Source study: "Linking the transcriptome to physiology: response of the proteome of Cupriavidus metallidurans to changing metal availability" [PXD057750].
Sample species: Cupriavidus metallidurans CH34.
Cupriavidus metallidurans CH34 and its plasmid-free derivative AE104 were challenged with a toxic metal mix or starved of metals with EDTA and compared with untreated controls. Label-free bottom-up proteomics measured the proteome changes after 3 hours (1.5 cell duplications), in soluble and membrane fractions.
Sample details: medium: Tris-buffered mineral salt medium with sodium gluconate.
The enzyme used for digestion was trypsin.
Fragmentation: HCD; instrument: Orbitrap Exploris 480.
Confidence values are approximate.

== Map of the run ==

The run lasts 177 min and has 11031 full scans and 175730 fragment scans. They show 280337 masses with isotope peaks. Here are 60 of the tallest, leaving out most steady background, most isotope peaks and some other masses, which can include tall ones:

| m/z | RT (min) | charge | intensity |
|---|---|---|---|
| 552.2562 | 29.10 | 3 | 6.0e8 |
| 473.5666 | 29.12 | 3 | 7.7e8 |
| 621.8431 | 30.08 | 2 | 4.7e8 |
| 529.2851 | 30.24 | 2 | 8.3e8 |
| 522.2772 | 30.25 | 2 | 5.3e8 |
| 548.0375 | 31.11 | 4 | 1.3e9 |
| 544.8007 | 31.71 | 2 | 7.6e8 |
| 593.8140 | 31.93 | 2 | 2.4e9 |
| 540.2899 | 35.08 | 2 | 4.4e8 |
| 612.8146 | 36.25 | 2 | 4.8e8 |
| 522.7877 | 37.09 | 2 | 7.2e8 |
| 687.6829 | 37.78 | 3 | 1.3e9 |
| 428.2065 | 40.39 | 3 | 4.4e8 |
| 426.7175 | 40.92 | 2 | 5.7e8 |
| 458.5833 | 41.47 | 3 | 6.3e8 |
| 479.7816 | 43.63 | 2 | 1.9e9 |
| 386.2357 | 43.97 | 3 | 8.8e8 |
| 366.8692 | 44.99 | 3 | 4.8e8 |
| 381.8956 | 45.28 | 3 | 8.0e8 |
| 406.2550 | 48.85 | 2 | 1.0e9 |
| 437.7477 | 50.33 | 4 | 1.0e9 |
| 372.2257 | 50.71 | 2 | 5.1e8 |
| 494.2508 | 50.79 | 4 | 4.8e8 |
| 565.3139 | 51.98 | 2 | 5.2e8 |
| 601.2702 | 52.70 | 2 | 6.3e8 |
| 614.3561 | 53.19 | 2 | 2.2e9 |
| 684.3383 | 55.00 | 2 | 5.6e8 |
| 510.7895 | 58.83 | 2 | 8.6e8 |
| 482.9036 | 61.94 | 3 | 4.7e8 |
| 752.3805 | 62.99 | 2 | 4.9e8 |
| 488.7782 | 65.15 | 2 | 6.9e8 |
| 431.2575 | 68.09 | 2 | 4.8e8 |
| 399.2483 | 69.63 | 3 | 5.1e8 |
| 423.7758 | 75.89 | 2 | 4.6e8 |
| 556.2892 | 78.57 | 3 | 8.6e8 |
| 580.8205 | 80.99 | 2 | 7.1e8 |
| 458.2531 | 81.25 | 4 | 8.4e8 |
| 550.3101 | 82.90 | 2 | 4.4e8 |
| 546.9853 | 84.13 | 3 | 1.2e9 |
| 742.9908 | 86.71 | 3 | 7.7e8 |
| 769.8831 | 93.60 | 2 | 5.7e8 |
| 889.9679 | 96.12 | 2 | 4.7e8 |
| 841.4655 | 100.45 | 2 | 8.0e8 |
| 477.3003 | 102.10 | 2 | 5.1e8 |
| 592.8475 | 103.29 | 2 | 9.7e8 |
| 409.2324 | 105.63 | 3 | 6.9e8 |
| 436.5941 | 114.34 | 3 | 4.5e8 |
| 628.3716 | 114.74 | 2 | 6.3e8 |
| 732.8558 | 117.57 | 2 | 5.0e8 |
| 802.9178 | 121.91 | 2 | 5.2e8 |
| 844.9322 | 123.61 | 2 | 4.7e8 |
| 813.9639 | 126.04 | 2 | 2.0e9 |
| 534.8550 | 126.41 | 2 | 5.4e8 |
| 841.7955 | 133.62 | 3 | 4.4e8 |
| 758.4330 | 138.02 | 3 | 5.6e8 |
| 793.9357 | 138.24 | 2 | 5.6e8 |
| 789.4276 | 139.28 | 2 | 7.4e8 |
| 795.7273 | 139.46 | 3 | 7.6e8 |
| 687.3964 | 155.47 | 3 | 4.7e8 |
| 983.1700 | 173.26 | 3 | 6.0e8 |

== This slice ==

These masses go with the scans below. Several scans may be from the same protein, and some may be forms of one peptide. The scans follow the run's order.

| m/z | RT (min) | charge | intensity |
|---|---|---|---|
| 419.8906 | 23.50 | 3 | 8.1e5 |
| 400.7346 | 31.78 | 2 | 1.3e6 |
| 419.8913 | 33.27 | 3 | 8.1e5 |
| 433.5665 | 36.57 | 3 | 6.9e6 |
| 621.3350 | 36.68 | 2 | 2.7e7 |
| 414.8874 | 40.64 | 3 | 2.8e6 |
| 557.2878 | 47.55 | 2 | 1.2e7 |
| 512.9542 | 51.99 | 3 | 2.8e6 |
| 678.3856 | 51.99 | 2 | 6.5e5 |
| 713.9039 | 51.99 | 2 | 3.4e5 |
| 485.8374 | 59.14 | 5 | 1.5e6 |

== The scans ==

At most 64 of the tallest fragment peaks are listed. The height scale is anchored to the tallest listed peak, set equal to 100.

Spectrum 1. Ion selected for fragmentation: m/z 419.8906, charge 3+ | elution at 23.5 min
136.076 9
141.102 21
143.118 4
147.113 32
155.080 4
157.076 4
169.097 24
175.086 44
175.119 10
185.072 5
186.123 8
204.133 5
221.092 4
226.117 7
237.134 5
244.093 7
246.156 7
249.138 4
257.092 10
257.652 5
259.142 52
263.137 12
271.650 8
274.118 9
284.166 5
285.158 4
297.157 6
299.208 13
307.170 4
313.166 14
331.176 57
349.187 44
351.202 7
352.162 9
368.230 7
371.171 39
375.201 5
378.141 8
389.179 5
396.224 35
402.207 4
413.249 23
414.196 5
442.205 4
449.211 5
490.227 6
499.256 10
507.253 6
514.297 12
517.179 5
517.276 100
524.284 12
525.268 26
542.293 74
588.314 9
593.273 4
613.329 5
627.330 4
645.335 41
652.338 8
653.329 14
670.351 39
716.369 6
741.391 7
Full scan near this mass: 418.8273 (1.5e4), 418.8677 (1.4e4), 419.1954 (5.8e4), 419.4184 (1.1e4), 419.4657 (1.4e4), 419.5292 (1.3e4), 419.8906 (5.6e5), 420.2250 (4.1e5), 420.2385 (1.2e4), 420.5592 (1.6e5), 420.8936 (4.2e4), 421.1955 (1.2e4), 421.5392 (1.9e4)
Matched peaks: 147.113 (y1 +K), 349.187 (y2 +W[Oxidation]), 517.276 (y4 +PA), 259.142 (y4^2), 588.314 (y5 +A), 645.335 (y6 +G), 716.369 (y7 +A), 186.123 (b2 +KG), 299.208 (b3 +L), 413.249 (b4 +N), 542.293 (b5 +E), 271.650 (b5^2), 613.329 (b6 +A), 307.170 (b6^2), 670.351 (b7 +G), 741.391 (b8 +A), 331.176 (y2-18), 169.097 (b2-17), 141.102 (b3-18^2), 396.224 (b4-17), 524.284 (b5-18), 525.268 (b5-17), 263.137 (b5-17^2), 652.338 (b7-18), 653.329 (b7-17), 514.297 (a5), 226.117 (int GAP), 244.093 (int NE), 274.118 (int AW[Oxidation]), 297.157 (int AGAP), 371.171 (int PAW[Oxidation]), 414.196 (int GLNE), 442.205 (int APAW[Oxidation])
Shortlist:
  KGLNEAGAPAW[Oxidation]K	fair, 75%
Source protein: TRAP dicarboxylate transporter, DctP subunit (Rmet_1150, Q1LP90), if the peptide is right

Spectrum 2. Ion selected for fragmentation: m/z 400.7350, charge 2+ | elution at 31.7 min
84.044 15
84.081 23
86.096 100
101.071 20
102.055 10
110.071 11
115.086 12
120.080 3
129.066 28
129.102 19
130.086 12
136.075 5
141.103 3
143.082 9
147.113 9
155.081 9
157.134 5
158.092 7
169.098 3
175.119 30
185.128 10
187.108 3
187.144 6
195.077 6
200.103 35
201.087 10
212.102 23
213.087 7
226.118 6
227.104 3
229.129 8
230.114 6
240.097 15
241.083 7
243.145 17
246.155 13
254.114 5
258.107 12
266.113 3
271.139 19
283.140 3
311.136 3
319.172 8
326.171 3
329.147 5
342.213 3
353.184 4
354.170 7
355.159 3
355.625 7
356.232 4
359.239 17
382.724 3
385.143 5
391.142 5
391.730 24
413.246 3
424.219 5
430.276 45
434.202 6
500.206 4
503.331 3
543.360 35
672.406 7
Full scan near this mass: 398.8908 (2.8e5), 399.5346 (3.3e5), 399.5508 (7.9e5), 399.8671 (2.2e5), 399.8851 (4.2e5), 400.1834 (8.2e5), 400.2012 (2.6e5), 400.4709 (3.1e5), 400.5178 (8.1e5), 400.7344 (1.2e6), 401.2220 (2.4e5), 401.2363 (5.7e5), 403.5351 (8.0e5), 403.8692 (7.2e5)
Matched peaks: 175.119 (y1 +R), 246.155 (y2 +A), 359.239 (y3 +L), 430.276 (y4 +A), 543.360 (y5 +I), 672.406 (y6 +E), 258.107 (b2 +QE), 158.092 (y1-17), 229.129 (y2-17), 342.213 (y3-17), 413.246 (y4-17), 240.097 (b2-18), 241.083 (b2-17), 353.184 (b3-18), 424.219 (b4-18), 101.071 (a1), 230.114 (a2), 391.730 (prec-18^2), 157.134 (int IA-28), 185.128 (int IA), 84.044 (E-18 immonium), 86.096 (L/I immonium), 102.055 (E immonium)
Shortlist:
  QEIALAR	good, 95%
Source protein: TRAP dicarboxylate transporter, DctP subunit (Rmet_1150, Q1LP90)

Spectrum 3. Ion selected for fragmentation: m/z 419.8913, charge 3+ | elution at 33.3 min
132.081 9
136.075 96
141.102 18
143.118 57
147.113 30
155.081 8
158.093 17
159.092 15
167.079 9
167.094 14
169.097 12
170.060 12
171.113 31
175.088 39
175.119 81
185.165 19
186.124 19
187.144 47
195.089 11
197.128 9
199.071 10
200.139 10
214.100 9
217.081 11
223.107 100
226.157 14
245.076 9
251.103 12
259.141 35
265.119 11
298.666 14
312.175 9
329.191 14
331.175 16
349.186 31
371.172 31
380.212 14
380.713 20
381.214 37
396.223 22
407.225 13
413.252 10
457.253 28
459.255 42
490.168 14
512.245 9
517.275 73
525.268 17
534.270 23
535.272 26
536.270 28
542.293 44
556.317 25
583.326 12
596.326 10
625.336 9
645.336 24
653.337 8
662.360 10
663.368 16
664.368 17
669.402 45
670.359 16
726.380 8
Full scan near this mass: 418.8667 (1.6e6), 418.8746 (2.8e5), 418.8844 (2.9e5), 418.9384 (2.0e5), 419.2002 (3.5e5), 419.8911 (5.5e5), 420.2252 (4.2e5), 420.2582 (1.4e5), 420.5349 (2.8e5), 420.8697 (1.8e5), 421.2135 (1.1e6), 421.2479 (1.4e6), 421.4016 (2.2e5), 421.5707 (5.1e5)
Matched peaks: 147.113 (y1 +K), 349.186 (y2 +W[Oxidation]), 517.275 (y4 +PA), 259.141 (y4^2), 645.336 (y6 +GA), 186.124 (b2 +KG), 413.252 (b4 +LN), 542.293 (b5 +E), 331.175 (y2-18), 169.097 (b2-17), 141.102 (b3-18^2), 396.223 (b4-17), 525.268 (b5-17), 371.172 (int PAW[Oxidation]), 159.092 (W immonium)
Shortlist:
  KGLNEAGAPAW[Oxidation]K	fair, 75%
Source protein: TRAP dicarboxylate transporter, DctP subunit (Rmet_1150, Q1LP90), if the peptide is right

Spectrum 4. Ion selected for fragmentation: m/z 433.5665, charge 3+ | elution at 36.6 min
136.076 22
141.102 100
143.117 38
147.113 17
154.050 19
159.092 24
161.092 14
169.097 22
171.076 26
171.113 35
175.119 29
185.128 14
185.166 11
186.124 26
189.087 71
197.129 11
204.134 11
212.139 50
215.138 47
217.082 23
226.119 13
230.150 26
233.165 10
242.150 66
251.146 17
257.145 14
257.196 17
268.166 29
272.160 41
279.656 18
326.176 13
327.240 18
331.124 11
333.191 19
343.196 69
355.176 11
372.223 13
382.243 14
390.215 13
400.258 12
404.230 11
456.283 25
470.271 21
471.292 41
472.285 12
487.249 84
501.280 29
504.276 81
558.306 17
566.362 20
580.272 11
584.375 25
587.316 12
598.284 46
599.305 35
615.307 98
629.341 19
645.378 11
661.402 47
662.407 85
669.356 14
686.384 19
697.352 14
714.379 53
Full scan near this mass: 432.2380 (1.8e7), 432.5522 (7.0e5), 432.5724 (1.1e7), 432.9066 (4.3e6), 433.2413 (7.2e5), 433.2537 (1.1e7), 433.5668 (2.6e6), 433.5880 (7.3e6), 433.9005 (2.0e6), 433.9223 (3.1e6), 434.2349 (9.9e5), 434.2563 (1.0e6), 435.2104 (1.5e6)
Matched peaks: 147.113 (y1 +K), 333.191 (y2 +W), 404.230 (y3 +A), 501.280 (y4 +P), 251.146 (y4^2), 629.341 (y6 +GA), 470.271 (b4), 226.119 (b2-17), 159.092 (W immonium)
Shortlist:
  K[Carbamidomethyl]GLNEAGAPAWK	speculative, 35%
Source protein: TRAP dicarboxylate transporter, DctP subunit (Rmet_1150, Q1LP90), if the peptide is right

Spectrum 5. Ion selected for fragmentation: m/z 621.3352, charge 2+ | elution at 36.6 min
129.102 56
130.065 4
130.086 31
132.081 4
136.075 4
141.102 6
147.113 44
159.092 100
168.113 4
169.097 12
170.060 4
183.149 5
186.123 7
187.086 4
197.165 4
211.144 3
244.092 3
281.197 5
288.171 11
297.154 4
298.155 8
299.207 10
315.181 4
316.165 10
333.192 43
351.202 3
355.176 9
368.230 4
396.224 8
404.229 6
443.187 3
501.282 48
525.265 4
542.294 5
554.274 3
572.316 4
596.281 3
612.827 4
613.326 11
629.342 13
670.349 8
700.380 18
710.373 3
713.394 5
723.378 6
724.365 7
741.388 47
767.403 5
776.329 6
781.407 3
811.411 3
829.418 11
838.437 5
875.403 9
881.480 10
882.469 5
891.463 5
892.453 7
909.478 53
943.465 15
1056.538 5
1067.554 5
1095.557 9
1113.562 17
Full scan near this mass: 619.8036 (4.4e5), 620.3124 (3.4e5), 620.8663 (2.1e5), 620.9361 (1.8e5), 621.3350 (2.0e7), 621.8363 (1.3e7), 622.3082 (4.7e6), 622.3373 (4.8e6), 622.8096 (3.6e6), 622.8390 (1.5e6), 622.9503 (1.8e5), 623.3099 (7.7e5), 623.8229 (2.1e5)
Matched peaks: 147.113 (y1 +K), 333.192 (y2 +W), 404.229 (y3 +A), 501.282 (y4 +P), 572.316 (y5 +A), 629.342 (y6 +G), 700.380 (y7 +A), 829.418 (y8 +E), 943.465 (y9 +N), 1056.538 (y10 +L), 1113.562 (y11 +G), 186.123 (b2 +KG), 299.207 (b3 +L), 542.294 (b5 +NE), 613.326 (b6 +A), 670.349 (b7 +G), 741.388 (b8 +A), 838.437 (b9 +P), 909.478 (b10 +A), 1095.557 (b11 +W), 129.102 (y1-18), 130.086 (y1-17), 315.181 (y2-18), 316.165 (y2-17), 811.411 (y8-18), 168.113 (b2-18), 169.097 (b2-17), 281.197 (b3-18), 396.224 (b4-17), 525.265 (b5-17), 723.378 (b8-18), 724.365 (b8-17), 891.463 (b10-18), 892.453 (b10-17), 713.394 (a8), 881.480 (a10), 612.827 (prec-17^2), 244.092 (int NE), 297.154 (int AGAP), 355.176 (int PAW), 159.092 (W immonium)
Shortlist:
  KGLNEAGAPAWK	firm, 99%
Source protein: TRAP dicarboxylate transporter, DctP subunit (Rmet_1150, Q1LP90)

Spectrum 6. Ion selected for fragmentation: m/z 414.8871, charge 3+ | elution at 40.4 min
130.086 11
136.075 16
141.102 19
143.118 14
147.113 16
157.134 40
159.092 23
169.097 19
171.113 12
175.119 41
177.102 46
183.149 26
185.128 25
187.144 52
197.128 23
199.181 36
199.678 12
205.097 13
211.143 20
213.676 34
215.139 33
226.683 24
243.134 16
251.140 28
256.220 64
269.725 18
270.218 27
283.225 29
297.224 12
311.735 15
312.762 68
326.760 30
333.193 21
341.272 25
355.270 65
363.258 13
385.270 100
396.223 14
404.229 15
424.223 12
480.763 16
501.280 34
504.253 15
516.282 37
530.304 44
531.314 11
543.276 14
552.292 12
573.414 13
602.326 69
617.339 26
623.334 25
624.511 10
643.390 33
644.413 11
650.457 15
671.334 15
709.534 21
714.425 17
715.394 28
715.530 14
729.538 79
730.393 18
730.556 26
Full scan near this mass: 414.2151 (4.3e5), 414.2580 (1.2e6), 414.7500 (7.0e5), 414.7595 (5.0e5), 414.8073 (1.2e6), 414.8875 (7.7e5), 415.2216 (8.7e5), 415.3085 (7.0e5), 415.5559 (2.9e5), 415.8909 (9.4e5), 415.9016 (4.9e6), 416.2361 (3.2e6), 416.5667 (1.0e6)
Compared with scan 5, the neutral mass is about 0.98 Da heavier. Recurring here: scan 5's y1, y2, y3 and y4. Shifted by that mass: that scan's b5 to 543.276, b7 to 671.334.
Matched peaks: 147.113 (y1 +K), 333.193 (y2 +W), 404.229 (y3 +A), 501.280 (y4 +P), 251.140 (y4^2), 543.276 (b5), 671.334 (b7 +AG), 130.086 (y1-17), 169.097 (b2-17), 141.102 (b3-18^2), 396.223 (b4-18), 159.092 (W immonium)
Shortlist:
  KGLN[Deamidated]EAGAPAWK	fair, 65%
Source protein: TRAP dicarboxylate transporter, DctP subunit (Rmet_1150, Q1LP90), if the peptide is right

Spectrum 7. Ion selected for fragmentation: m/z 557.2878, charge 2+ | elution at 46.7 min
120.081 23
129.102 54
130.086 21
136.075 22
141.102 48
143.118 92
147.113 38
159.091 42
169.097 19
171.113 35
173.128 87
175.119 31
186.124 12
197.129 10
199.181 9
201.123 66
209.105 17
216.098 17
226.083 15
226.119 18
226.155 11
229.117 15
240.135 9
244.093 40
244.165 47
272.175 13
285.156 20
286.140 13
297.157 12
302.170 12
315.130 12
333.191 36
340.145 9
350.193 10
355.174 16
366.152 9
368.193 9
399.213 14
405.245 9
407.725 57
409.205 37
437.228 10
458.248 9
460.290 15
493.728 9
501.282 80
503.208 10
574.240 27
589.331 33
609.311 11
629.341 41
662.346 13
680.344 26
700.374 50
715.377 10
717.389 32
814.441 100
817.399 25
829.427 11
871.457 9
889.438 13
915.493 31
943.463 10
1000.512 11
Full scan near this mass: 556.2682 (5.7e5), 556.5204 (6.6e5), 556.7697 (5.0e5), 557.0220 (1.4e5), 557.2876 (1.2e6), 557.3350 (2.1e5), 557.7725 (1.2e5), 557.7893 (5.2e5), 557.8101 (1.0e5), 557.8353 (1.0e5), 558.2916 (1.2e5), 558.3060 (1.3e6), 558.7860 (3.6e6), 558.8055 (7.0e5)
Against scan 5, the neutral mass is about 128.09 Da lighter. Recurring here: that scan's y1, y2, y4, y6, y7, y8 and y9. Shifted by that mass: scan 5's b3 to 171.113 (b2 here).
Matched peaks: 147.113 (y1 +K), 333.191 (y2 +W), 501.282 (y4 +PA), 629.341 (y6 +GA), 700.374 (y7 +A), 829.427 (y8 +E), 943.463 (y9 +N), 171.113 (b2 +GL), 285.156 (b3 +N), 129.102 (y1-18), 130.086 (y1-17), 143.118 (a2), 226.119 (int GAP), 240.135 (int APA), 297.157 (int AGAP), 315.130 (int NEA), 355.174 (int PAW), 159.091 (W immonium)
Shortlist:
  GLNEAGAPAWK	firm, 99%
Source protein: TRAP dicarboxylate transporter, DctP subunit (Rmet_1150, Q1LP90)

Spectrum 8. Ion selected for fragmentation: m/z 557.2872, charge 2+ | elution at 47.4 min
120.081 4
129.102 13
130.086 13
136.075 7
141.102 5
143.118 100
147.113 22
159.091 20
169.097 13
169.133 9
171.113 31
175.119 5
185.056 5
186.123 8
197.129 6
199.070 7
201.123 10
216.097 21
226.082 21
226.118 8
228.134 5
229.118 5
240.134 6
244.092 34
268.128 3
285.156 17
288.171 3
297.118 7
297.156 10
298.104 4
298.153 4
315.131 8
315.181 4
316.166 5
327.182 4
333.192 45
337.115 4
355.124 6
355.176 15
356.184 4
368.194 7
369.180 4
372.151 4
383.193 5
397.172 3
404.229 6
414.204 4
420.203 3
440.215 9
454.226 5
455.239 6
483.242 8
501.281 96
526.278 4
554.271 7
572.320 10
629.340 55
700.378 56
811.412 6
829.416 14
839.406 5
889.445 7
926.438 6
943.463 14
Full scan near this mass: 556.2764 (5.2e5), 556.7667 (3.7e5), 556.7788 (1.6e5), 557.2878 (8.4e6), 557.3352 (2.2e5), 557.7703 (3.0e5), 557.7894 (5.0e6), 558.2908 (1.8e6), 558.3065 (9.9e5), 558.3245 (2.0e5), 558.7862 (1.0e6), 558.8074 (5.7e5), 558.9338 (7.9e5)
Same precursor as scan 7. Recurring here: that scan's b3, y1, y2, y4, y6, y7, y8 and y9.
Matched peaks: 147.113 (y1 +K), 333.192 (y2 +W), 404.229 (y3 +A), 501.281 (y4 +P), 572.320 (y5 +A), 629.340 (y6 +G), 700.378 (y7 +A), 829.416 (y8 +E), 943.463 (y9 +N), 171.113 (b2 +GL), 285.156 (b3 +N), 129.102 (y1-18), 130.086 (y1-17), 315.181 (y2-18), 316.166 (y2-17), 811.412 (y8-18), 926.438 (y9-17), 268.128 (b3-17), 397.172 (b4-17), 143.118 (a2), 141.102 (int AP-28), 169.097 (int AP), 216.097 (int NE-28), 226.082 (int NE-18), 226.118 (int GAP), 228.134 (int LN), 240.134 (int APA), 244.092 (int NE), 297.118 (int NEA-18), 297.156 (int AGAP), 315.131 (int NEA), 355.176 (int PAW), 372.151 (int NEAG), 159.091 (W immonium)
Shortlist:
  GLNEAGAPAWK	firm, 99%
Source protein: TRAP dicarboxylate transporter, DctP subunit (Rmet_1150, Q1LP90)

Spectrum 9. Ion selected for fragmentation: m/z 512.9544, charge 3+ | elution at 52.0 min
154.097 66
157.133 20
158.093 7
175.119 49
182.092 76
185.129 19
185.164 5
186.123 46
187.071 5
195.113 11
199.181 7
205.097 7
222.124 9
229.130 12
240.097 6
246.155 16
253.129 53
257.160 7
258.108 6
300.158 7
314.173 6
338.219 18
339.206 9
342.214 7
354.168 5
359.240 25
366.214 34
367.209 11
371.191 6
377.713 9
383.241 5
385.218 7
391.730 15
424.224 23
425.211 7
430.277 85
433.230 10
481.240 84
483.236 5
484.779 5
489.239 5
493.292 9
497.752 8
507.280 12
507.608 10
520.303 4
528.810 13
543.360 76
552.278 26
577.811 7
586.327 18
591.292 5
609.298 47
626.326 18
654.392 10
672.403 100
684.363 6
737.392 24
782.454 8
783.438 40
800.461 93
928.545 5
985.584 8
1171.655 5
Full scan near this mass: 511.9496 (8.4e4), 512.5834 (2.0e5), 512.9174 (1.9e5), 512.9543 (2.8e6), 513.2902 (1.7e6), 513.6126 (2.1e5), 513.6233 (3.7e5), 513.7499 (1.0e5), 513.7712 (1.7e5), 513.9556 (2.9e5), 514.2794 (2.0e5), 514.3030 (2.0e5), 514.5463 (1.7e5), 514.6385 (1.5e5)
Matched peaks: nothing assigned
Shortlist: no peptide assigned

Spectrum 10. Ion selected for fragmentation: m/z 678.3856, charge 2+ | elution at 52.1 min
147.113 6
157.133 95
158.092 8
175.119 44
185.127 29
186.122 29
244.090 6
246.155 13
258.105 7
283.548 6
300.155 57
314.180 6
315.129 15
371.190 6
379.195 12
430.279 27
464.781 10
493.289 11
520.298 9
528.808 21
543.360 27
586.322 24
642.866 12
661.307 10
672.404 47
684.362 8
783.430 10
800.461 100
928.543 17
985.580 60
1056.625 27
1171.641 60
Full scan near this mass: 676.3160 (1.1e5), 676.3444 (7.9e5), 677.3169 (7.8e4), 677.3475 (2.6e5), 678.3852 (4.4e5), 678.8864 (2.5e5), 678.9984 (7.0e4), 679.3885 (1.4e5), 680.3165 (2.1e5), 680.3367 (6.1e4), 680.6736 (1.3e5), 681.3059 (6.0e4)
Against scan 2, this peptide measures about 555.30 Da heavier. Recurring here: that scan's y1, y2, y4, y5 and y6.
Matched peaks: 175.119 (y1 +R), 246.155 (y2 +A), 430.279 (y4 +AL), 543.360 (y5 +I), 672.404 (y6 +E), 800.461 (y7 +Q), 928.543 (y8 +K), 464.781 (y8^2), 985.580 (y9 +G), 493.289 (y9^2), 1056.625 (y10 +A), 528.808 (y10^2), 1171.641 (y11 +D), 586.322 (y11^2), 642.866 (y12^2 +I), 185.127 (b2 +AI), 300.155 (b3 +D), 371.190 (b4 +A), 684.362 (b7 +GKQ), 158.092 (y1-17), 783.430 (y7-17), 520.298 (y10-17^2), 157.133 (a2), 186.122 (int GK), 244.090 (int DAG), 314.180 (int GKQ)
Shortlist:
  AIDAGKQEIALAR	firm, 99%
Source protein: TRAP dicarboxylate transporter, DctP subunit (Rmet_1150, Q1LP90)

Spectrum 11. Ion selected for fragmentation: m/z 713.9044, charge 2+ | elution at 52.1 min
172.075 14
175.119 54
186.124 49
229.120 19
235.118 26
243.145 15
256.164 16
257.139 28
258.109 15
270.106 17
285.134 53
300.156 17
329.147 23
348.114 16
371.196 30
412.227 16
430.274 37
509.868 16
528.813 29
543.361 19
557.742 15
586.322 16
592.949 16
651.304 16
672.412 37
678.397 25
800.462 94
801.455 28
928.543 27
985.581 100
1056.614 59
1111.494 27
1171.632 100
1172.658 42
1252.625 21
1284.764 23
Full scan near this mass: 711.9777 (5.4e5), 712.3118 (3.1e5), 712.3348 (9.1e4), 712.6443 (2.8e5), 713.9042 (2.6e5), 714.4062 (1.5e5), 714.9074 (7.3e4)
Against scan 10, this peptide measures about 71.04 Da heavier. The two peak together, so the shorter may have broken off the longer in the ion source. Recurring here: scan 10's y6, y7, y8, y9, y10, y10^2, y11 and y11^2. Shifted by that mass, divided by the ion's charge: that scan's b2 to 256.164 (b3 here), b3 to 371.196 (b4 here), y12^2 to 678.397 (y13^2 here).
Matched peaks: 175.119 (y1 +R), 430.274 (y4 +ALA), 543.361 (y5 +I), 672.412 (y6 +E), 800.462 (y7 +Q), 928.543 (y8 +K), 985.581 (y9 +G), 1056.614 (y10 +A), 528.813 (y10^2), 1171.632 (y11 +D), 586.322 (y11^2), 678.397 (y13^2 +AI), 256.164 (b3 +AAI), 371.196 (b4 +D), 186.124 (int GK), 229.120 (int ID), 258.109 (int QE), 300.156 (int AID)
Shortlist:
  AAIDAGKQEIALAR	firm, 99%
Source protein: TRAP dicarboxylate transporter, DctP subunit (Rmet_1150, Q1LP90)

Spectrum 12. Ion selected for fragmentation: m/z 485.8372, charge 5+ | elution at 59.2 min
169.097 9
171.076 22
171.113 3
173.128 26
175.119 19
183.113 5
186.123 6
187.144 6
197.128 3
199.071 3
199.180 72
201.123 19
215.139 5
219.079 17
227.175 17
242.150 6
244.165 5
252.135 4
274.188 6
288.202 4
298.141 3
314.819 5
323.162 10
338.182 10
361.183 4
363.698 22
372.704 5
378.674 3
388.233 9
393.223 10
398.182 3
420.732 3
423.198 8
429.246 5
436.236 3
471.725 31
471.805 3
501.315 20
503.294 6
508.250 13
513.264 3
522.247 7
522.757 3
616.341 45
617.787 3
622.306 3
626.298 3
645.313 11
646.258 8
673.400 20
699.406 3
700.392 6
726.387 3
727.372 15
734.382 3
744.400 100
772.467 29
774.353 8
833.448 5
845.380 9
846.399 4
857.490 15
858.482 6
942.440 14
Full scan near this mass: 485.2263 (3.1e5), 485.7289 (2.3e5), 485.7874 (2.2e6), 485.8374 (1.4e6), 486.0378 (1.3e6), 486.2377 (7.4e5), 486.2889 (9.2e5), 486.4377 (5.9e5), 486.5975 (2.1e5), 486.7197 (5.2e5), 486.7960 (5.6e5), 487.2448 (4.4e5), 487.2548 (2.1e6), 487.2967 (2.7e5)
Matched peaks: 175.119 (y1 +R), 393.223 (y3 +AF), 508.250 (y4 +D), 645.313 (y5 +H), 323.162 (y5^2), 774.353 (y6 +E), 423.198 (y7^2 +A), 942.440 (y8 +P), 471.725 (y8^2), 314.819 (y8^3), 522.247 (y9^2 +T), 622.306 (y11^2 +SL), 378.674 (y6-18^2), 626.298 (b11-18^2), 219.079 (a2), 298.141 (int PAE)
Shortlist:
  DMEQHGVK[Carbamidomethyl]VTSLTPAEHDAFR	speculative, 15%
  [Carbamidomethyl]-DMEQHGVKVTSLTPAEHDAFR	speculative, 15%
  DMEQH[Carbamidomethyl]GVKVTSLTPAEHDAFR	speculative, 5%
These differ only in where the modification sits.
Source protein: TRAP dicarboxylate transporter, DctP subunit (Rmet_1150, Q1LP90), if the peptide is right

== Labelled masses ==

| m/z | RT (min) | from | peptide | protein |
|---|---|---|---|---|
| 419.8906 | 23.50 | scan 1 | KGLNEAGAPAW[Oxidation]K (uncertain) | TRAP dicarboxylate transporter, DctP subunit (Q1LP90), if the peptide is right |
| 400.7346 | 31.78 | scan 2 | QEIALAR | TRAP dicarboxylate transporter, DctP subunit (Q1LP90) |
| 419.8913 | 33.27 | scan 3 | KGLNEAGAPAW[Oxidation]K (uncertain) | TRAP dicarboxylate transporter, DctP subunit (Q1LP90), if the peptide is right |
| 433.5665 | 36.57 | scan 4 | K[Carbamidomethyl]GLNEAGAPAWK (only a guess) | TRAP dicarboxylate transporter, DctP subunit (Q1LP90), if the peptide is right |
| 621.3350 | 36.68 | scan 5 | KGLNEAGAPAWK | TRAP dicarboxylate transporter, DctP subunit (Q1LP90) |
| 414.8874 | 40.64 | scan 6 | KGLN[Deamidated]EAGAPAWK (uncertain) | TRAP dicarboxylate transporter, DctP subunit (Q1LP90), if the peptide is right |
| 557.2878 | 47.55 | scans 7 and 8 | GLNEAGAPAWK | TRAP dicarboxylate transporter, DctP subunit (Q1LP90) |
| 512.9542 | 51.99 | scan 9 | unlabelled | - |
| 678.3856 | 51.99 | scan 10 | AIDAGKQEIALAR | TRAP dicarboxylate transporter, DctP subunit (Q1LP90) |
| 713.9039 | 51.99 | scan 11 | AAIDAGKQEIALAR | TRAP dicarboxylate transporter, DctP subunit (Q1LP90) |
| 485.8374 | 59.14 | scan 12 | DMEQHGVK[Carbamidomethyl]VTSLTPAEHDAFR (only a guess) | TRAP dicarboxylate transporter, DctP subunit (Q1LP90), if the peptide is right |

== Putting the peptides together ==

- Scans 2, 5, 7, 8, 10 and 11: 5 peptides of TRAP dicarboxylate transporter, DctP subunit (Rmet_1150, Q1LP90). These scans cover residues 267-292 of its 343 residues. Scans 1, 3, 4, 6 and 12 may belong here too.